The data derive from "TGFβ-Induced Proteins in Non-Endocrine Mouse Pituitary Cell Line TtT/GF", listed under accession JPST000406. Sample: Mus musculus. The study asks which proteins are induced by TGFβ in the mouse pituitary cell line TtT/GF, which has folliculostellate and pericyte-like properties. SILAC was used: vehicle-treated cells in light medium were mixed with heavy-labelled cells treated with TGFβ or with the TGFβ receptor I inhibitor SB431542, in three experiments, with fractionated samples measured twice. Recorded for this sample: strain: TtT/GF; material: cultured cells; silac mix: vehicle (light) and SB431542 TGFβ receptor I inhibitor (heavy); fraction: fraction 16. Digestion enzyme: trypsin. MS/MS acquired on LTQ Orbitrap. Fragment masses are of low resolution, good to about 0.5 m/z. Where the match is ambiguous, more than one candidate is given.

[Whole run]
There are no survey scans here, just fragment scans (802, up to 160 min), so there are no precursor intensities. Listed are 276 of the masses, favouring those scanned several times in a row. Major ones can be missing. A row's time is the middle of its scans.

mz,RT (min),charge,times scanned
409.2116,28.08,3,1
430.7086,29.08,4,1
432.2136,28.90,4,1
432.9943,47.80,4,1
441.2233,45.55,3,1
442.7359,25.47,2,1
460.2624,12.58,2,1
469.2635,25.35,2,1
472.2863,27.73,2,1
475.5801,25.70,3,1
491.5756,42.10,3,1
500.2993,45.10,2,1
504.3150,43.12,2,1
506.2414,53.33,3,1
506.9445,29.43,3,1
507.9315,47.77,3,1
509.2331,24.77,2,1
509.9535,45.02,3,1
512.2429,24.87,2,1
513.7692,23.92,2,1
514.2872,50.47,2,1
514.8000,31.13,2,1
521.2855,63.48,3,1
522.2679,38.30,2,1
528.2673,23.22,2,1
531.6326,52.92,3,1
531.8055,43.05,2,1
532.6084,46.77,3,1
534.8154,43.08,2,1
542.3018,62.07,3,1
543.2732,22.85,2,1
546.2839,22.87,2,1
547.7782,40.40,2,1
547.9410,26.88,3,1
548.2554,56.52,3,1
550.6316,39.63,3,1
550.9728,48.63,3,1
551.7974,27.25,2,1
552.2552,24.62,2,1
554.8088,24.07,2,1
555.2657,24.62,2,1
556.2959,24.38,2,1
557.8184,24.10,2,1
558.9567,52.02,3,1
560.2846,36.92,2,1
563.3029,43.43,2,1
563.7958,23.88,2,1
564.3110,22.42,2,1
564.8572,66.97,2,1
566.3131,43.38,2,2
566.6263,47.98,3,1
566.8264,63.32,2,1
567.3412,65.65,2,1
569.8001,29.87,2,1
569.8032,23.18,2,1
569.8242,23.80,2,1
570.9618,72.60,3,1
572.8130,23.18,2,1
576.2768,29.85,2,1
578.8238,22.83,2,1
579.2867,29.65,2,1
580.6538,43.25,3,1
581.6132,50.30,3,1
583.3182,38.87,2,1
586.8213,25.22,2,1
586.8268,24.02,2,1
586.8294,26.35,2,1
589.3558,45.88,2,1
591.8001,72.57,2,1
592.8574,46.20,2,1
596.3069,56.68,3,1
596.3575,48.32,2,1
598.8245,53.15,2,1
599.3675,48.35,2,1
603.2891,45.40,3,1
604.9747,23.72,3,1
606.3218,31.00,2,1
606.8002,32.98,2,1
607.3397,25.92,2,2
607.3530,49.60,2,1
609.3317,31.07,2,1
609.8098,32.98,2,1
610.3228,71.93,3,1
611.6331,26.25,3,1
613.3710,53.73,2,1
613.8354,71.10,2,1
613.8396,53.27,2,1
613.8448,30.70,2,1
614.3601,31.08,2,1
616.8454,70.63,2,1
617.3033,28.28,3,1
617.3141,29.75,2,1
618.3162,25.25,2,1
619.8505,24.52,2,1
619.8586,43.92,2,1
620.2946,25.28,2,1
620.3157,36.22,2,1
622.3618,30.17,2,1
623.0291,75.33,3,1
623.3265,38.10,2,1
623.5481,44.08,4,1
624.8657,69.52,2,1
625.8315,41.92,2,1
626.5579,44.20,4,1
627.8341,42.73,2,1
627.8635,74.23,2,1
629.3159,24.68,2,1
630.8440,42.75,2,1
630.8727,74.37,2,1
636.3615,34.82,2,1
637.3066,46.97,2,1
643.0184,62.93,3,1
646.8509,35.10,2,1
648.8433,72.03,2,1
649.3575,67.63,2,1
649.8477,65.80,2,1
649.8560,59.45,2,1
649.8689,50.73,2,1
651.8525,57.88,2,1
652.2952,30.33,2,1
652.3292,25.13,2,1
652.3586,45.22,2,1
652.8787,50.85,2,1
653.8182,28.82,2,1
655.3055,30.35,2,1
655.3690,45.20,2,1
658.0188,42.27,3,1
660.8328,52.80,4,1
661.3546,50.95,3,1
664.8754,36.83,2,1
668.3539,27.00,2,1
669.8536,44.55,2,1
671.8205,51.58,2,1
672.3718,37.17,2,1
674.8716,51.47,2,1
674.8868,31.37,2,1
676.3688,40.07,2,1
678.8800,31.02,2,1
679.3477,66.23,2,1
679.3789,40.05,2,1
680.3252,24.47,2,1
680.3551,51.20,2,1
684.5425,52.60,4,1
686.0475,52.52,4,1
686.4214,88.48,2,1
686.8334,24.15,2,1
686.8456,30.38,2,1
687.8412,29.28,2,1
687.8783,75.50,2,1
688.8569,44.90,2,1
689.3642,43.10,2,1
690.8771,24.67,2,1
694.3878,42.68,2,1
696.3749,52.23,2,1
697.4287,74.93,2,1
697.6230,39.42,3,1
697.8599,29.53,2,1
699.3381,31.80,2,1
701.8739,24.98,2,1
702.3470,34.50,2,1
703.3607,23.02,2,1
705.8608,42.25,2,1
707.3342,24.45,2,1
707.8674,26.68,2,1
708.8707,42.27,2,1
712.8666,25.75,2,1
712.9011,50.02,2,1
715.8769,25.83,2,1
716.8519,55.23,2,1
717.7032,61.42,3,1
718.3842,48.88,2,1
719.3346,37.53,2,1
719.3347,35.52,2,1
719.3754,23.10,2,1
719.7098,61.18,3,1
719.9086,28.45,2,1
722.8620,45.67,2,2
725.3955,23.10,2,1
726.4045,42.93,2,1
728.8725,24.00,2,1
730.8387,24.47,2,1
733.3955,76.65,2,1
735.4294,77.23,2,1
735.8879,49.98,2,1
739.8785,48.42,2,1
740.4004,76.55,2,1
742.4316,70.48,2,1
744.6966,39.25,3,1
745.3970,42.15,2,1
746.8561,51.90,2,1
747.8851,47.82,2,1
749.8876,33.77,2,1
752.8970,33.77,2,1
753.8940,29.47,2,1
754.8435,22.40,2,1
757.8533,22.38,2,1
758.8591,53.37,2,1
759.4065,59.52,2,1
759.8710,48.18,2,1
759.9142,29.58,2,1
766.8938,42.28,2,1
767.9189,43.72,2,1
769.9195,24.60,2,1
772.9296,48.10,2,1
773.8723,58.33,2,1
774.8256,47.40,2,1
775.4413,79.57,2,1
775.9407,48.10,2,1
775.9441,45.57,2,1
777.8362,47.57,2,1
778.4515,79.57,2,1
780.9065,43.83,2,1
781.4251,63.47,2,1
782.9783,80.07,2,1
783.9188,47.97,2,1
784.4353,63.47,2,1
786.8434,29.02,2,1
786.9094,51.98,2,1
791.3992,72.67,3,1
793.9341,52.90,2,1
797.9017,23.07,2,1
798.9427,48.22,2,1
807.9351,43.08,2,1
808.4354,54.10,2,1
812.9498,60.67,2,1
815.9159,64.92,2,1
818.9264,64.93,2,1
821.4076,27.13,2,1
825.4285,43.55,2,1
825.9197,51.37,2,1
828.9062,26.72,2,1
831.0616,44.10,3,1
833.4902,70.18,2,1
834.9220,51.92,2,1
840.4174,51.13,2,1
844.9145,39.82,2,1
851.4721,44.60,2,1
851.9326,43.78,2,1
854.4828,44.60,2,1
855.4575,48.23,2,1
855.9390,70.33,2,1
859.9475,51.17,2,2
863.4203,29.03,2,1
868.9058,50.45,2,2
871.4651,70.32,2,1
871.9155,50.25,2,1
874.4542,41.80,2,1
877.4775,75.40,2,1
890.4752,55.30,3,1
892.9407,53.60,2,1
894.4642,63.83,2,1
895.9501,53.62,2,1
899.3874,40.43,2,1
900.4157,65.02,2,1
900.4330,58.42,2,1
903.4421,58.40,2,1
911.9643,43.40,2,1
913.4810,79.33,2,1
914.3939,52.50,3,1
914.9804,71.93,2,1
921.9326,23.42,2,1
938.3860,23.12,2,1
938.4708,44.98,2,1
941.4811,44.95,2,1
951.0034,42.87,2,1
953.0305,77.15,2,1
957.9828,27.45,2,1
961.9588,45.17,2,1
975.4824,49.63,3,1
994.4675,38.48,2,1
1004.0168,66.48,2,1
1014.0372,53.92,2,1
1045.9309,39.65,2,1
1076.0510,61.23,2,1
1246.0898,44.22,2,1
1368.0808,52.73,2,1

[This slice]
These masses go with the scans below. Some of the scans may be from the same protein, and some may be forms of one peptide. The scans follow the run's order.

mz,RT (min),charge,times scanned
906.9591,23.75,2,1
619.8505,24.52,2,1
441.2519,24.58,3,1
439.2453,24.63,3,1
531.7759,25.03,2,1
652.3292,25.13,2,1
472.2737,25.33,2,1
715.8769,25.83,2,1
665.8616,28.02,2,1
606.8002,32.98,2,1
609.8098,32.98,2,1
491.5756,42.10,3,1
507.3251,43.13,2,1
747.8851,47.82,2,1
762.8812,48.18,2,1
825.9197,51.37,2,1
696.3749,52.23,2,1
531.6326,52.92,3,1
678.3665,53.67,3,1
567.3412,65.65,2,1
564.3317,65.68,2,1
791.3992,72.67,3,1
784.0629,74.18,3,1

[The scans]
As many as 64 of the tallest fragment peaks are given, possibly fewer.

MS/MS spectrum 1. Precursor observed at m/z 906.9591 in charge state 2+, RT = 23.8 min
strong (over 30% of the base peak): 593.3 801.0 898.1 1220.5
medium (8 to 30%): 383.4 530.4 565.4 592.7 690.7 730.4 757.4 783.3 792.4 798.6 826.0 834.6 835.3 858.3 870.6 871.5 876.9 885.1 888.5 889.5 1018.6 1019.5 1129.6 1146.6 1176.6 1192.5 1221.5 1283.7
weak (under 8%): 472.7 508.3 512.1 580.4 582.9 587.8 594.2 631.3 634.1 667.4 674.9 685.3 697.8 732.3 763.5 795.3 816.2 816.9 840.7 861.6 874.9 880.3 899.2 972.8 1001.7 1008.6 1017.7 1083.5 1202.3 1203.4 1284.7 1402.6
Peptide call: LVSTEHQC[+57.0215]QHPLTTR[+6.0201]
Confidence in the match: almost certain
From: Latent-transforming growth factor beta-binding protein 3 (Ltbp3, Q61810)
Peak annotations: y3 or b4-H2O = 383.4, b5 = 530.4, y5 = 593.3, y5 13C = 594.2, b6 = 667.4, y6 = 730.4, y12(2+) or b13-H2O(2+) = 757.4, b7 = 795.3, y13(2+) = 801.0, y7 = 858.3, p-H2O(2+) = 898.1, y8 = 1018.6, y8 13C = 1019.5, b9 = 1083.5, y9-NH3 = 1129.6, y9 = 1146.6, b10 = 1220.5, b10 13C = 1221.5, y10 = 1283.7, y10 13C = 1284.7

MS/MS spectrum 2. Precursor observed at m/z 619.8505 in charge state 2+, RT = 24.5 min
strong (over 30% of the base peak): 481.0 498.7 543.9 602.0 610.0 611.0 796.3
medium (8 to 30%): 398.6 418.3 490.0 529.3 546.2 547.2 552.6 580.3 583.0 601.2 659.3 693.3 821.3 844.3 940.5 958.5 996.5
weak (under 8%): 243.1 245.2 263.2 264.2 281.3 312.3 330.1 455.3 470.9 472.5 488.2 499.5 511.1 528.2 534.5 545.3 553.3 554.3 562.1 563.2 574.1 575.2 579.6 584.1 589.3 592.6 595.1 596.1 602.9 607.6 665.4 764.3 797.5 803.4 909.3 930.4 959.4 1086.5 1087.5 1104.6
Peptide call: LESLHLQHQK[+6.0201]
Confidence in the match: almost certain
From: Uncharacterized protein CXorf38 homolog (Q8C5K5)
Peak annotations: b2 = 243.1, b3 = 330.1, y6(2+) = 398.6, y3 = 418.3, y7(2+) = 455.3, y8(2+) = 498.7, y4-H2O = 528.2, y4-NH3 = 529.3, b9(2+) = 543.9, y4 = 546.2, b5-H2O = 562.1, b5 = 580.3, y5 = 659.3, b6 = 693.3, y6 = 796.3, b7-H2O = 803.4, b7 = 821.3, y7 = 909.3, a8 = 930.4, b8-H2O = 940.5, b8 = 958.5, b8 13C = 959.4, y8 = 996.5, b9 = 1086.5, b9 13C = 1087.5

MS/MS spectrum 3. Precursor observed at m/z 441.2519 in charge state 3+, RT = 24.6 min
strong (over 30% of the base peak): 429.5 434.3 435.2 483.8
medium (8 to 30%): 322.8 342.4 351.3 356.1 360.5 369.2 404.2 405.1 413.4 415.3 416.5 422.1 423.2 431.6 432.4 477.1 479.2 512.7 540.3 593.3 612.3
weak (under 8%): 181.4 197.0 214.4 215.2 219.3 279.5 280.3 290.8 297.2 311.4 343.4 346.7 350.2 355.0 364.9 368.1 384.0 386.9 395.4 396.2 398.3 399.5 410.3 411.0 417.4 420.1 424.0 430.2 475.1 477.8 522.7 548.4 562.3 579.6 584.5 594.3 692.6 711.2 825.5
Peptide call: EILHHVNQAVR[+6.0201]
Confidence in the match: almost certain
From: Rho guanine nucleotide exchange factor 1 (Arhgef1, Q61210)
Peak annotations: y5(2+) = 297.2, y8(3+) = 322.8, y6(2+) = 346.7, y3 = 351.3, b3 = 356.1, y9(3+) = 360.5, b7-H2O(2+) = 413.4, y7(2+) = 415.3, b7(2+) = 422.1, p-H2O(3+) = 435.2, y4 = 479.2, y8(2+) = 483.8, b9-H2O(2+) = 512.7, y9(2+) = 540.3, y5 = 593.3, y5 13C = 594.3, b5-H2O = 612.3

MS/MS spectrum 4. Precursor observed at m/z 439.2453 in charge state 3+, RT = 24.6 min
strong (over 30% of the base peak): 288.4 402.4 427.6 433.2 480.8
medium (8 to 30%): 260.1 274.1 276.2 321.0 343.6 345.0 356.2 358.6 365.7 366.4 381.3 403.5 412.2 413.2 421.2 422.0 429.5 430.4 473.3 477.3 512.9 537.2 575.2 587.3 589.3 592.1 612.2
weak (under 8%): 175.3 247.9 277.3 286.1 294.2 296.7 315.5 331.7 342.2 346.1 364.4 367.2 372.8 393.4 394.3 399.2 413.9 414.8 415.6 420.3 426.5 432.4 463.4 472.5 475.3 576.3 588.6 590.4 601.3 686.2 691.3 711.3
Compared with scan 3, this peptide measures about 6.02 Da lighter. Shared peaks include that scan's b3. Shifted by that mass, divided by the ion's charge: that scan's y3 to 345.0, y4 to 473.3, y5 to 587.3, y5(2+) to 294.2, y6(2+) to 343.6.
Peptide call: EILHHVNQAVR
Confidence in the match: almost certain
From: Rho guanine nucleotide exchange factor 1 (Arhgef1, Q61210)
Peak annotations: y2 = 274.1, y5(2+) = 294.2, y8(3+) = 321.0, y6(2+) = 343.6, y3 = 345.0, b3 = 356.2, y9(3+) = 358.6, b6(2+) = 365.7, y7(2+) = 412.2, p-H2O(3+) = 433.2, y4 = 473.3, b8-H2O(2+) = 477.3, y8(2+) = 480.8, b9-H2O(2+) = 512.9, y9(2+) = 537.2, y5 = 587.3, b5-H2O = 612.2, y6 = 686.2

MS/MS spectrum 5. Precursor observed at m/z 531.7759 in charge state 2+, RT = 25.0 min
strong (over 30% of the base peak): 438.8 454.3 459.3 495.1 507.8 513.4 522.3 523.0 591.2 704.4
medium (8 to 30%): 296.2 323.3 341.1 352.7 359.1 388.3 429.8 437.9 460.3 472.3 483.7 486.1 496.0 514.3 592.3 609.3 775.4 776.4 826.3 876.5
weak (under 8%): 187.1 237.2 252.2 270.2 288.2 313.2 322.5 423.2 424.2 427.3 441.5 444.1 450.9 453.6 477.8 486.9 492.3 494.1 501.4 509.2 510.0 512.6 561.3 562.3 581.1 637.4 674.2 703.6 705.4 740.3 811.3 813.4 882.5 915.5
Peptide call: GETALHMAAR[+6.0201]
Confidence in the match: almost certain
From: Ankyrin-3 (Ank3, G5E8K5) (or a close relative)
Peak annotations: b2 = 187.1, y2 = 252.2, b3-H2O = 270.2, b3 = 288.2, y5(2+) or b6-H2O(2+) = 296.2, y3 = 323.3, b4-H2O = 341.1, y6(2+) = 352.7, b4 = 359.1, y7(2+) = 388.3, y8-H2O(2+) = 429.8, y8(2+) = 438.8, y4 = 454.3, b5 = 472.3, p-H2O(2+) = 523.0, y5 = 591.2, y5 13C = 592.3, b6 = 609.3, y6 = 704.4, y6 13C = 705.4, b7 = 740.3, y7 = 775.4, y7 13C = 776.4, b8 = 811.3, y8 = 876.5, b9 = 882.5

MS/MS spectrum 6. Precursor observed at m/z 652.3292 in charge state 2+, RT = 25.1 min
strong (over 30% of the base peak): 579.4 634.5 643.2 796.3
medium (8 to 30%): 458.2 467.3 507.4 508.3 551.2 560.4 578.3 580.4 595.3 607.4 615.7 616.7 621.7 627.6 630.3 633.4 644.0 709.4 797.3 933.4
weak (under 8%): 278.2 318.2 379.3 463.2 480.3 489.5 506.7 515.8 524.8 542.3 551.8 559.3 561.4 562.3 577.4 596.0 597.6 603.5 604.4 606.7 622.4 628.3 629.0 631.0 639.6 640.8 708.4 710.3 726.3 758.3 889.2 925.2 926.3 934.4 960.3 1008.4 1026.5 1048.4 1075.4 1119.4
Peptide call: ALADHSMAQTPR[+6.0201]
Confidence in the match: almost certain
From: Signal recognition particle receptor subunit alpha (Srpra, Q9DBG7)
Peak annotations: y2 = 278.2, y3 = 379.3, y8-H2O(2+) = 458.2, y8(2+) = 467.3, y4 = 507.4, b5 = 508.3, y9(2+) = 524.8, y10(2+) or y5-H2O = 560.4, y5 = 578.3, b6 = 595.3, p-H2O(2+) = 643.2, y6 = 709.4, y6 13C = 710.3, b7 = 726.3, y7 = 796.3, y8 = 933.4, y8 13C = 934.4, b10-H2O = 1008.4, b10 = 1026.5, y9 = 1048.4, y10 = 1119.4

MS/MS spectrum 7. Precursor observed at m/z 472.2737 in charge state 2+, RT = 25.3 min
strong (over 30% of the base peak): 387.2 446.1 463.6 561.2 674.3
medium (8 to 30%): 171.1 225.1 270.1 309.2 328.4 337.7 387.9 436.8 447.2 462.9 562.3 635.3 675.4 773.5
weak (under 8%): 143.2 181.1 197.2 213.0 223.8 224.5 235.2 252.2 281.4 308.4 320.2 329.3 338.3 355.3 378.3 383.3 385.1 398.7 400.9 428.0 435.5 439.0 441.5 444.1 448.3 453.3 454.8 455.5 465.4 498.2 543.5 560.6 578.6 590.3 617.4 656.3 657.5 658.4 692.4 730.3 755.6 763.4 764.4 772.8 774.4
Peptide call: GLVLDHGAR[+6.0201]
Confidence in the match: almost certain
From: T-complex protein 1 subunit zeta (Cct6a, P80317) (or a close relative)
Peak annotations: a2 = 143.2, b2 = 171.1, y1 = 181.1, y4(2+) = 223.8, b3 = 270.1, y3 = 309.2, y6(2+) or b7-H2O(2+) = 337.7, a4 = 355.3, b4 = 383.3, y7(2+) = 387.2, y4 = 446.1, y4 13C = 447.2, p-H2O(2+) = 463.6, b5 = 498.2, y5 = 561.2, y5 13C = 562.3, b6 = 635.3, y6 = 674.3, y6 13C = 675.4, b8 = 763.4, b8 13C = 764.4, y7 = 773.5, y7 13C = 774.4

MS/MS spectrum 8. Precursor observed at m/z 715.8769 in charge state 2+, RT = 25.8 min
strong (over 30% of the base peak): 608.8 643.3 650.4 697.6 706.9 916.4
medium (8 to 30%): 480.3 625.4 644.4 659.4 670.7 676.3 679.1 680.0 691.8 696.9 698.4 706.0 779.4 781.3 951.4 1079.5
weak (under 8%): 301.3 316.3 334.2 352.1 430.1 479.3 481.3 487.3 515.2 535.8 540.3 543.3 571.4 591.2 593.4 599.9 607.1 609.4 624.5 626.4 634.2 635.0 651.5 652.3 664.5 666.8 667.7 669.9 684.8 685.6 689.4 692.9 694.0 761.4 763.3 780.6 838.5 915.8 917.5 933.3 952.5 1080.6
Peptide call: LTHYHEGLPTTR[+6.0201]
Confidence in the match: almost certain
From: Multifunctional procollagen lysine hydroxylase and glycosyltransferase LH3 (Plod3, Q9R0E1)
Peak annotations: b3-H2O = 334.2, b3 = 352.1, y4 = 480.3, y4 13C = 481.3, a4 = 487.3, b4 = 515.2, y9(2+) = 540.3, y5 = 593.4, y10(2+) = 608.8, b5-H2O = 634.2, b5-H2O 13C = 635.0, y6 = 650.4, y6 13C = 651.5, b5 = 652.3, y11(2+) = 659.4, p-H2O(2+) = 706.9, y7-H2O = 761.4, b6-H2O = 763.3, y7 = 779.4, y7 13C = 780.6, b6 = 781.3, y8 = 916.4, y8 13C = 917.5, b8-H2O = 933.3, b8 = 951.4, b8 13C = 952.5, y9 = 1079.5, y9 13C = 1080.6

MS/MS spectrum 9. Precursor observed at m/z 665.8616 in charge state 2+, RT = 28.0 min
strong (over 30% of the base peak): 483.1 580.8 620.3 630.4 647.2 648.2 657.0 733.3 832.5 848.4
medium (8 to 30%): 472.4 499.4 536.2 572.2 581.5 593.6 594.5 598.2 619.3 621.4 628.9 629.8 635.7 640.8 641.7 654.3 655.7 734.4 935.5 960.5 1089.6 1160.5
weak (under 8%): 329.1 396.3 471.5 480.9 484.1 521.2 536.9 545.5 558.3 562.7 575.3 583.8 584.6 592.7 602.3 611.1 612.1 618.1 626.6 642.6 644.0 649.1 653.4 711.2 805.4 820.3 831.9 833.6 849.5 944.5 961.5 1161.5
Peptide call: AVAEQVLHSQSR[+6.0201]
Confidence in the match: almost certain
From: OTU domain-containing protein 4 (Otud4, B2RRE7)
Peak annotations: y3 = 396.3, y8(2+) = 480.9, y4 = 483.1, y4 13C = 484.1, b5 = 499.4, y10(2+) = 580.8, b6 = 598.2, y5-H2O = 602.3, y5 = 620.3, y5 13C = 621.4, y11(2+) = 630.4, p-H2O(2+) = 657.0, b7 = 711.2, y6 = 733.3, y6 13C = 734.4, y7 = 832.5, y7 13C = 833.6, b8 = 848.4, b8 13C = 849.5, b9 = 935.5, y8 = 960.5, y8 13C = 961.5, y9 = 1089.6, y10 = 1160.5, y10 13C = 1161.5

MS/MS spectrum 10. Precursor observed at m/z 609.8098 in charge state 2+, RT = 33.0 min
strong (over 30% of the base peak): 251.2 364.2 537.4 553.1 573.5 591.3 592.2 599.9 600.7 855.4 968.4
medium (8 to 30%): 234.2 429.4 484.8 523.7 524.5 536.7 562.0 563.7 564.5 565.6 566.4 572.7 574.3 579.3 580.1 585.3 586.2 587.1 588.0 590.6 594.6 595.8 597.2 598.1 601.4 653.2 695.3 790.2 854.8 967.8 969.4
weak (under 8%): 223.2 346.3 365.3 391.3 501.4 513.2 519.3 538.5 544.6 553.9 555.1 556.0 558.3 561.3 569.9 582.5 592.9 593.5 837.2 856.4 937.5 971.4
Peptide call: LHIC[+57.0215]EHFTR[+6.0201]
Confidence in the match: almost certain
From: Zinc finger CCCH-type antiviral protein 1 (Zc3hav1, Q3UPF5)
Peak annotations: a2 = 223.2, b2 = 251.2, b3-H2O = 346.3, b3 = 364.2, b3 13C = 365.3, y3 = 429.4, y7(2+) = 484.8, y8(2+) = 553.1, y4 = 566.4, p-H2O(2+) = 600.7, b5 = 653.2, y5 = 695.3, y6 = 855.4, y6 13C = 856.4, b7 = 937.5, y7 = 968.4, y7 13C = 969.4

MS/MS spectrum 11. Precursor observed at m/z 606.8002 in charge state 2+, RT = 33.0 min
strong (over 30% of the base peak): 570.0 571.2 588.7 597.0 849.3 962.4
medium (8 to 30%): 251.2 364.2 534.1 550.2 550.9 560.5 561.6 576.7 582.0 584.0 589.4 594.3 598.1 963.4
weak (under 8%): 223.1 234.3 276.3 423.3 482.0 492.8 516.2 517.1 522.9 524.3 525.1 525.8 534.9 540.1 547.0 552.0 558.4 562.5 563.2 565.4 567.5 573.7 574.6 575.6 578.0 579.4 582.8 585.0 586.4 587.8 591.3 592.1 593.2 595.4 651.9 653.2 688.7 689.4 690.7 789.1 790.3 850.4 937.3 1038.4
Compared with scan 10, this peptide measures about 6.02 Da lighter. The peaks in common include that scan's b2, b3, b5 and b7. Shifted by that mass: scan 10's y3 to 423.3, y4 to 560.5, y5 to 689.4, y6 to 849.3, y7 to 962.4.
Peptide call: LHIC[+57.0215]EHFTR
Confidence in the match: almost certain
From: Zinc finger CCCH-type antiviral protein 1 (Zc3hav1, Q3UPF5)
Peak annotations: a2 = 223.1, b2 = 251.2, y2 = 276.3, b3 = 364.2, y3 = 423.3, b4 = 524.3, y8(2+) = 550.2, y4 = 560.5, b5 = 653.2, y5 = 689.4, y6 = 849.3, y6 13C = 850.4, b7 = 937.3, y7 = 962.4, y7 13C = 963.4, b8 = 1038.4

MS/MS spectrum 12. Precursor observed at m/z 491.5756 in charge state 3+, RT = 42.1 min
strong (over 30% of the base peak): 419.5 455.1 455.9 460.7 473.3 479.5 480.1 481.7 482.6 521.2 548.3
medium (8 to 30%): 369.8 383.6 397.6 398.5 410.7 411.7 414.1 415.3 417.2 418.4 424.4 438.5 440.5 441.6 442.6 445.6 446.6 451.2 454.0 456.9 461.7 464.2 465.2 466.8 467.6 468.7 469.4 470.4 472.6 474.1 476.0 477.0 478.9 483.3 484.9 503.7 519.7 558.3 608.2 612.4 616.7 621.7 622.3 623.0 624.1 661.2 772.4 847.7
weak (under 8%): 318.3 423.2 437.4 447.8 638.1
Peptide call: QTSDGHWLMVHR[+6.0201]
Confidence in the match: almost certain
From: Copine-3 (Cpne3, Q8BT60)
Peak annotations: y2 = 318.3, y3 = 417.2, y6(2+) = 424.4, y8(2+) = 521.2, y4 = 548.3, y10(2+) = 622.3

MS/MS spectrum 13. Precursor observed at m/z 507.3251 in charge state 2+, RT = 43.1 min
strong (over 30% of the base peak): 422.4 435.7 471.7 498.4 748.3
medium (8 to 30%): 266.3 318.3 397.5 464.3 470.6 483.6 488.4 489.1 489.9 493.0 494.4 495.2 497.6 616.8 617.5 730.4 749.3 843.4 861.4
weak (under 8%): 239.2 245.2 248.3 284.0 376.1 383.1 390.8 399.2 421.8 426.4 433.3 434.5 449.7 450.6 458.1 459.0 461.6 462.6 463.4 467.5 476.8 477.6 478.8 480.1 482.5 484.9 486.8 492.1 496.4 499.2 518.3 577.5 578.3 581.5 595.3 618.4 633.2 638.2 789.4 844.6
Peptide call: AVILVHDIK[+6.0201]
Confidence in the match: almost certain
From: Activating signal cointegrator 1 complex subunit 3 (Ascc3, E9PZJ8)
Peak annotations: y2 = 266.3, y7(2+) = 422.4, y8(2+) = 471.7, p-H2O(2+) = 498.4, y4 = 518.3, y5 = 617.5, y5 13C = 618.4, y6 or b7-H2O = 730.4, b7 = 748.3, b7 13C = 749.3, y7 or b8-H2O = 843.4, b8 = 861.4

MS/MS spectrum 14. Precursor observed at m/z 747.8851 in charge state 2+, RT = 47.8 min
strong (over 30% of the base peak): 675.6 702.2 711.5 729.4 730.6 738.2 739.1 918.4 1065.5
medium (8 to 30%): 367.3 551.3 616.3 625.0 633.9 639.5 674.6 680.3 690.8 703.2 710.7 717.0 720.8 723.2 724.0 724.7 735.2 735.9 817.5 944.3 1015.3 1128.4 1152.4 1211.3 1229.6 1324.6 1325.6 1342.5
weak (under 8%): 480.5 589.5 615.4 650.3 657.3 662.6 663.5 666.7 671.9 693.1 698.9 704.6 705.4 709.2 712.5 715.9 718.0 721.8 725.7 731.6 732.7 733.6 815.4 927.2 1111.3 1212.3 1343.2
Peptide call: GGNNSFTHEALTLK[+6.0201]
Confidence in the match: almost certain
From: Signal recognition particle receptor subunit alpha (Srpra, Q9DBG7)
Peak annotations: y3 = 367.3, y4 = 480.5, y5 = 551.3, y11-H2O(2+) = 625.0, y11(2+) = 633.9, a7 = 650.3, y6 = 680.3, y12(2+) = 690.8, p-H2O(2+) = 739.1, y7 = 817.5, y8 = 918.4, b9-NH3 = 927.2, b9 = 944.3, b10 = 1015.3, y9 = 1065.5, b11 = 1128.4, y10 = 1152.4, b12 = 1229.6, b13-H2O = 1324.6, b13 = 1342.5

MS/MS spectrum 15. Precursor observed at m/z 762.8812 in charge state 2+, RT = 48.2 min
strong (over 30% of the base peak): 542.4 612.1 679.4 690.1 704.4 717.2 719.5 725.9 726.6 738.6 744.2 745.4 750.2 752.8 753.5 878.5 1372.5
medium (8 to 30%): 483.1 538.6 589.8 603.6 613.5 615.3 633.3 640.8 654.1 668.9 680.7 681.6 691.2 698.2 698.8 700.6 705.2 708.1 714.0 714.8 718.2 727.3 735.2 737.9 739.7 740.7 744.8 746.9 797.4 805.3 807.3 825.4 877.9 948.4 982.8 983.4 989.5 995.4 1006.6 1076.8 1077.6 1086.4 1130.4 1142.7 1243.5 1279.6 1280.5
Peptide call: AGMSTAQAQHFLEK[+6.0201]
Confidence in the match: almost certain
From: Glutathione S-transferase kappa 1 (Gstk1, Q9DCM2)
Peak annotations: y4 = 542.4, y10(2+) = 589.8, y11(2+) = 633.3, y5 = 679.4, y12(2+) = 698.8, y13(2+) = 727.3, p-H2O(2+) = 753.5, y6 = 807.3, y7 = 878.5, b10 = 983.4, y8-NH3 = 989.5, y8 = 1006.6, y9 = 1077.6, b11 = 1130.4, b12 = 1243.5, b13 = 1372.5

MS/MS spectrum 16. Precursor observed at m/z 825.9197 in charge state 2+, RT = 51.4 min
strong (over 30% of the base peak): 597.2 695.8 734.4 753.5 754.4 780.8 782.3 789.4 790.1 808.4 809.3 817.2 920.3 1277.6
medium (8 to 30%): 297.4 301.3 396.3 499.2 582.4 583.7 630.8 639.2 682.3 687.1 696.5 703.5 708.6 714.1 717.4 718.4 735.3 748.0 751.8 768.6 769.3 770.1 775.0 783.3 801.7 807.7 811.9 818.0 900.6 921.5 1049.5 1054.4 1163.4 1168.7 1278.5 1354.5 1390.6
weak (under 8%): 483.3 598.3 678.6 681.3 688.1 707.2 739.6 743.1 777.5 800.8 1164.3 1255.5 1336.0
Peptide call: IFINNEWHNSVSGK[+6.0201]
Confidence in the match: almost certain
From: Aldehyde dehydrogenase 1A1 (Aldh1a1, P24549)
Peak annotations: y4 = 396.3, y5 = 483.3, y10(2+) = 582.4, y6 = 597.2, y6 13C = 598.3, y11(2+) = 639.2, y12(2+) = 695.8, b6-NH3 = 714.1, y7 = 734.4, y7 13C = 735.3, y13(2+) = 769.3, p-H2O(2+) = 817.2, y8 = 920.3, y8 13C = 921.5, y9 = 1049.5, b8 = 1054.4, y10 = 1163.4, y10 13C = 1164.3, b9 = 1168.7, b10 = 1255.5, y11 = 1277.6, y11 13C = 1278.5, b11 = 1354.5, y12 = 1390.6

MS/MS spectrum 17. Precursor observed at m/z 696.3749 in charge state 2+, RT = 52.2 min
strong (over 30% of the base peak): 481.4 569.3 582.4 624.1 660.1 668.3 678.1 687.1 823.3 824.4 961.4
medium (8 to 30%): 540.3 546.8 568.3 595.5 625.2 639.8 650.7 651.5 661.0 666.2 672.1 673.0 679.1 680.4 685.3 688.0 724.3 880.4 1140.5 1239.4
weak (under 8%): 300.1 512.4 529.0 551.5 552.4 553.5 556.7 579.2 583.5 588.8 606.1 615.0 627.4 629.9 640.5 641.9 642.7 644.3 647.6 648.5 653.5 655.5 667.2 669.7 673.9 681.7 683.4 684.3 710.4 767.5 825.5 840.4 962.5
Peptide call: IDAMHGVVGPYVK[+6.0201]
Confidence in the match: almost certain
From: Phosphoglucomutase-1 (Pgm1, Q9D0F9)
Peak annotations: b3 = 300.1, y9(2+) = 481.4, y4 = 512.4, a5 = 540.3, y10(2+) = 546.8, b5 = 568.3, y5 = 569.3, y11(2+) = 582.4, b6 = 625.2, y12(2+) = 639.8, y6 = 668.3, p-H2O(2+) = 687.1, b7 = 724.3, y7 = 767.5, b8 = 823.3, y8 = 824.4, y8 13C = 825.5, b9 = 880.4, y9 = 961.4, y9 13C = 962.5, b11 = 1140.5, b12 = 1239.4

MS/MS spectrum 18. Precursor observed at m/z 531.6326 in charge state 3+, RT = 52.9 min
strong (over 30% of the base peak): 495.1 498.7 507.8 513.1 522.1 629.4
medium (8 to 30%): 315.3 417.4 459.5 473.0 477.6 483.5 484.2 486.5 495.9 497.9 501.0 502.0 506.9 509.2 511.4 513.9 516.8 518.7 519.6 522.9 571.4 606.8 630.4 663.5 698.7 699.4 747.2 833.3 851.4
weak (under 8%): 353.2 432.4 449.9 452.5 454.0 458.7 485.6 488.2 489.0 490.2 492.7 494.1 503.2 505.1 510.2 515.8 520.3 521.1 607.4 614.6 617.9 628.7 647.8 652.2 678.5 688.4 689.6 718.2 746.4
Peptide call: VPALASPAGSLPDHVR[+6.0201]
Confidence in the match: almost certain
From: DNA (cytosine-5)-methyltransferase 1 (Dnmt1, P13864)
Peak annotations: y5(2+) = 315.3, y3 or b10-H2O(2+) = 417.4, b5 = 452.5, y15(3+) = 498.7, a6 = 511.4, y11(2+) = 571.4, y12(2+) = 606.8, y5 = 629.4, y5 13C = 630.4, y13(2+) = 663.5, b10 = 851.4

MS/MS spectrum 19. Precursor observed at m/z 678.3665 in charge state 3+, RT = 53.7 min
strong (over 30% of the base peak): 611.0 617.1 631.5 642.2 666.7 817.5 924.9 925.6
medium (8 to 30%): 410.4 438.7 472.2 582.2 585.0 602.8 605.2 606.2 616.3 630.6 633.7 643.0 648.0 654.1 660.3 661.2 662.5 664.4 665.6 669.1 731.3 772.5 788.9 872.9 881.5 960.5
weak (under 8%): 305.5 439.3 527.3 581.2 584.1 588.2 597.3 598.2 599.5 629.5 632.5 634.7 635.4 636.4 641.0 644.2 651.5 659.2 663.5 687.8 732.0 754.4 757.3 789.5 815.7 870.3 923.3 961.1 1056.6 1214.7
Peptide call: LASQGDSIGSQLGPIHPPPR[+6.0201]
Confidence in the match: almost certain
From: Far upstream element-binding protein 2 (Khsrp, Q3U0V1)
Peak annotations: y7(2+) = 410.4, y4 = 472.2, y11(2+) = 602.8, y18(3+) = 617.1, y12(2+) = 631.5, b7 = 659.2, y13(2+) = 687.8, y14(2+) = 731.3, b8-H2O = 754.4, b8 or b16-H2O(2+) = 772.5, y15(2+) = 788.9, y16(2+) = 817.5, y17(2+) = 881.5, y18(2+) = 924.9, y19(2+) = 960.5, b13 = 1214.7

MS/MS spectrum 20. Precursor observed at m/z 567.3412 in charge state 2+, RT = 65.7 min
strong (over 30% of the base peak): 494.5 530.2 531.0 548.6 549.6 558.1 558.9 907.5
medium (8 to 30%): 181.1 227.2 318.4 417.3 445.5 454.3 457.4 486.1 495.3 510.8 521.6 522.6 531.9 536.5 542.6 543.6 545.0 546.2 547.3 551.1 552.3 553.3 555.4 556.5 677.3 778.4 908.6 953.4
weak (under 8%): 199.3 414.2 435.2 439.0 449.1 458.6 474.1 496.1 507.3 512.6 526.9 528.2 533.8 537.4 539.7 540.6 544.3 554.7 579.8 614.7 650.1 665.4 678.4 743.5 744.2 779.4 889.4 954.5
Peptide call: LLETLFVHR[+6.0201]
Confidence in the match: almost certain
From: Very-long-chain enoyl-CoA reductase (Tecr, Q9CY27)
Peak annotations: y1 = 181.1, b2 = 227.2, y3 = 417.3, y7(2+) = 454.3, y8(2+) = 510.8, b5-H2O = 552.3, p-H2O(2+) = 558.1, y5 = 677.3, y5 13C = 678.4, y6 = 778.4, y6 13C = 779.4, y7-H2O = 889.4, y7 = 907.5, y7 13C = 908.6, b8 = 953.4, b8 13C = 954.5

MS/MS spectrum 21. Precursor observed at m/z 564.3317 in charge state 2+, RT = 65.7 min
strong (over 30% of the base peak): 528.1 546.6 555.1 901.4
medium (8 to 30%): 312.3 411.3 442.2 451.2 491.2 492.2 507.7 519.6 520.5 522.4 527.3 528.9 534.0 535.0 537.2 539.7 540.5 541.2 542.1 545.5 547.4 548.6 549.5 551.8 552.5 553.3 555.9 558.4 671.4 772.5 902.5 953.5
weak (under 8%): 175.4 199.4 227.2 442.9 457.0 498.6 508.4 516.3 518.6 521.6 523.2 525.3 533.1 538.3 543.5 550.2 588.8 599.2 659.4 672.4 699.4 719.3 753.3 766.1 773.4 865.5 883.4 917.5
Compared with scan 20, this peptide measures about 6.02 Da lighter. The peaks in common include that scan's b2 and b8. Shifted by that mass, divided by the ion's charge: scan 20's y3 to 411.3, y5 to 671.4, y6 to 772.5, y7 to 901.4, y7(2+) to 451.2.
Peptide call: LLETLFVHR
Confidence in the match: almost certain
From: Very-long-chain enoyl-CoA reductase (Tecr, Q9CY27)
Peak annotations: a2 = 199.4, b2 = 227.2, y2 = 312.3, y3 = 411.3, y7(2+) = 451.2, b5-H2O = 552.5, b5-H2O 13C = 553.3, p-H2O(2+) = 555.1, y4 = 558.4, y5 = 671.4, y5 13C = 672.4, b6-H2O = 699.4, y6 = 772.5, y6 13C = 773.4, y7 = 901.4, y7 13C = 902.5, b8 = 953.5

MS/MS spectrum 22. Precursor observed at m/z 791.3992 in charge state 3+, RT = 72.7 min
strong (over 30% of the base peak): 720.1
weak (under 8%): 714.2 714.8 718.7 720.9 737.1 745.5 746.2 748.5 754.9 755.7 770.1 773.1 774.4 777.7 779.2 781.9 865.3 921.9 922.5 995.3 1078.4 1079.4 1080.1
Peptide call: DVPAFLQQSQSSGPGQAAVWHR[+6.0201]
Confidence in the match: highly likely
From: 26S proteasome non-ATPase regulatory subunit 13 (Psmd13, Q9WVJ2)
Peak annotations: y20(3+) = 720.1, y20(2+) = 1079.4

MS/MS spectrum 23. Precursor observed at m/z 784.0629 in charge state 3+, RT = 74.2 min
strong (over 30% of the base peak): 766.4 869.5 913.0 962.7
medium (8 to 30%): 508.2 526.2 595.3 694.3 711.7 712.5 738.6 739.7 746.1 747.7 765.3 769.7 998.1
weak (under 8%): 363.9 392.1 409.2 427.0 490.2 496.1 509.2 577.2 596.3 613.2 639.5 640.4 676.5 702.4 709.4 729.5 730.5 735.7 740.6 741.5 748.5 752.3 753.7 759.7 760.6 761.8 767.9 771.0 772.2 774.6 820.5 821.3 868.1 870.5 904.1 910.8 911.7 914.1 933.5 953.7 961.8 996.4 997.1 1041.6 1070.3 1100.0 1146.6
Peptide call: GGPGSAVSPYPSFNVSSDVAALHK[+6.0201]
Confidence in the match: almost certain
From: Annexin A1 (Anxa1, P10107)
Peak annotations: b6-H2O = 409.2, b6 = 427.0, b7-H2O = 508.2, b7-H2O 13C = 509.2, b7 = 526.2, b8-H2O = 595.3, b8-H2O 13C = 596.3, b8 = 613.2, y14(2+) = 739.7, y22(3+) = 746.1, y23(3+) = 765.3, y16(2+) = 869.5, y17(2+) = 913.0, y9 = 933.5, y18(2+) = 962.7, y19(2+) = 998.1, y20(2+) = 1041.6, y21(2+) = 1070.3, y11 = 1146.6

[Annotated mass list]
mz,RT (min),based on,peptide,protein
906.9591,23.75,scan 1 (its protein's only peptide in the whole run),LVSTEHQC[+57.0215]QHPLTTR[+6.0201],Ltbp3 (rests on one peptide)
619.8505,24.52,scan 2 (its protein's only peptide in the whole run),LESLHLQHQK[+6.0201],Uncharacterized protein CXorf38 homolog (Q8C5K5) (rests on one peptide)
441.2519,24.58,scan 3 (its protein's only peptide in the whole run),EILHHVNQAVR[+6.0201],Arhgef1 (rests on one peptide)
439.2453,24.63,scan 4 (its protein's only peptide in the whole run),EILHHVNQAVR,Arhgef1 (rests on one peptide)
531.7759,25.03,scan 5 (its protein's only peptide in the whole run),GETALHMAAR[+6.0201],Ank3 (or a close relative) (rests on one peptide)
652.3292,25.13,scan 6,ALADHSMAQTPR[+6.0201],Srpra
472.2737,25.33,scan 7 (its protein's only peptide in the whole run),GLVLDHGAR[+6.0201],Cct6a (or a close relative) (rests on one peptide)
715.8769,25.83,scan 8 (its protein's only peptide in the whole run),LTHYHEGLPTTR[+6.0201],Plod3 (rests on one peptide)
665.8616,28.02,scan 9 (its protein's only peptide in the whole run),AVAEQVLHSQSR[+6.0201],Otud4 (rests on one peptide)
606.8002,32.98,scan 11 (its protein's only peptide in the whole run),LHIC[+57.0215]EHFTR,Zc3hav1 (rests on one peptide)
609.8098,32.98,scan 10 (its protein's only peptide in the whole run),LHIC[+57.0215]EHFTR[+6.0201],Zc3hav1 (rests on one peptide)
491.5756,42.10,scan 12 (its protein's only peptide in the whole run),QTSDGHWLMVHR[+6.0201],Cpne3 (rests on one peptide)
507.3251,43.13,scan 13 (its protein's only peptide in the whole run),AVILVHDIK[+6.0201],Ascc3 (rests on one peptide)
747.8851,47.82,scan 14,GGNNSFTHEALTLK[+6.0201],Srpra
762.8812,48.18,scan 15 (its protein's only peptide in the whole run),AGMSTAQAQHFLEK[+6.0201],Gstk1 (rests on one peptide)
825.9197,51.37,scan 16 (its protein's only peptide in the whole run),IFINNEWHNSVSGK[+6.0201],Aldh1a1 (rests on one peptide)
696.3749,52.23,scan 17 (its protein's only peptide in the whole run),IDAMHGVVGPYVK[+6.0201],Pgm1 (rests on one peptide)
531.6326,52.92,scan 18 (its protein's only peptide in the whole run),VPALASPAGSLPDHVR[+6.0201],Dnmt1 (rests on one peptide)
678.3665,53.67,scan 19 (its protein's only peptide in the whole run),LASQGDSIGSQLGPIHPPPR[+6.0201],Khsrp (rests on one peptide)
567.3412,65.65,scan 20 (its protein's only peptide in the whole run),LLETLFVHR[+6.0201],Tecr (rests on one peptide)
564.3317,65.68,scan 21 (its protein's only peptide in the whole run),LLETLFVHR,Tecr (rests on one peptide)
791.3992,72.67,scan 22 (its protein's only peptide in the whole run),DVPAFLQQSQSSGPGQAAVWHR[+6.0201],Psmd13 (rests on one peptide)
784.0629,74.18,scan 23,GGPGSAVSPYPSFNVSSDVAALHK[+6.0201],Anxa1

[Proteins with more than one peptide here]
- Scans 6 and 14: 2 peptides of Signal recognition particle receptor subunit alpha (Srpra, Q9DBG7). These scans cover residues 42-55 and 567-578 of its 636 residues.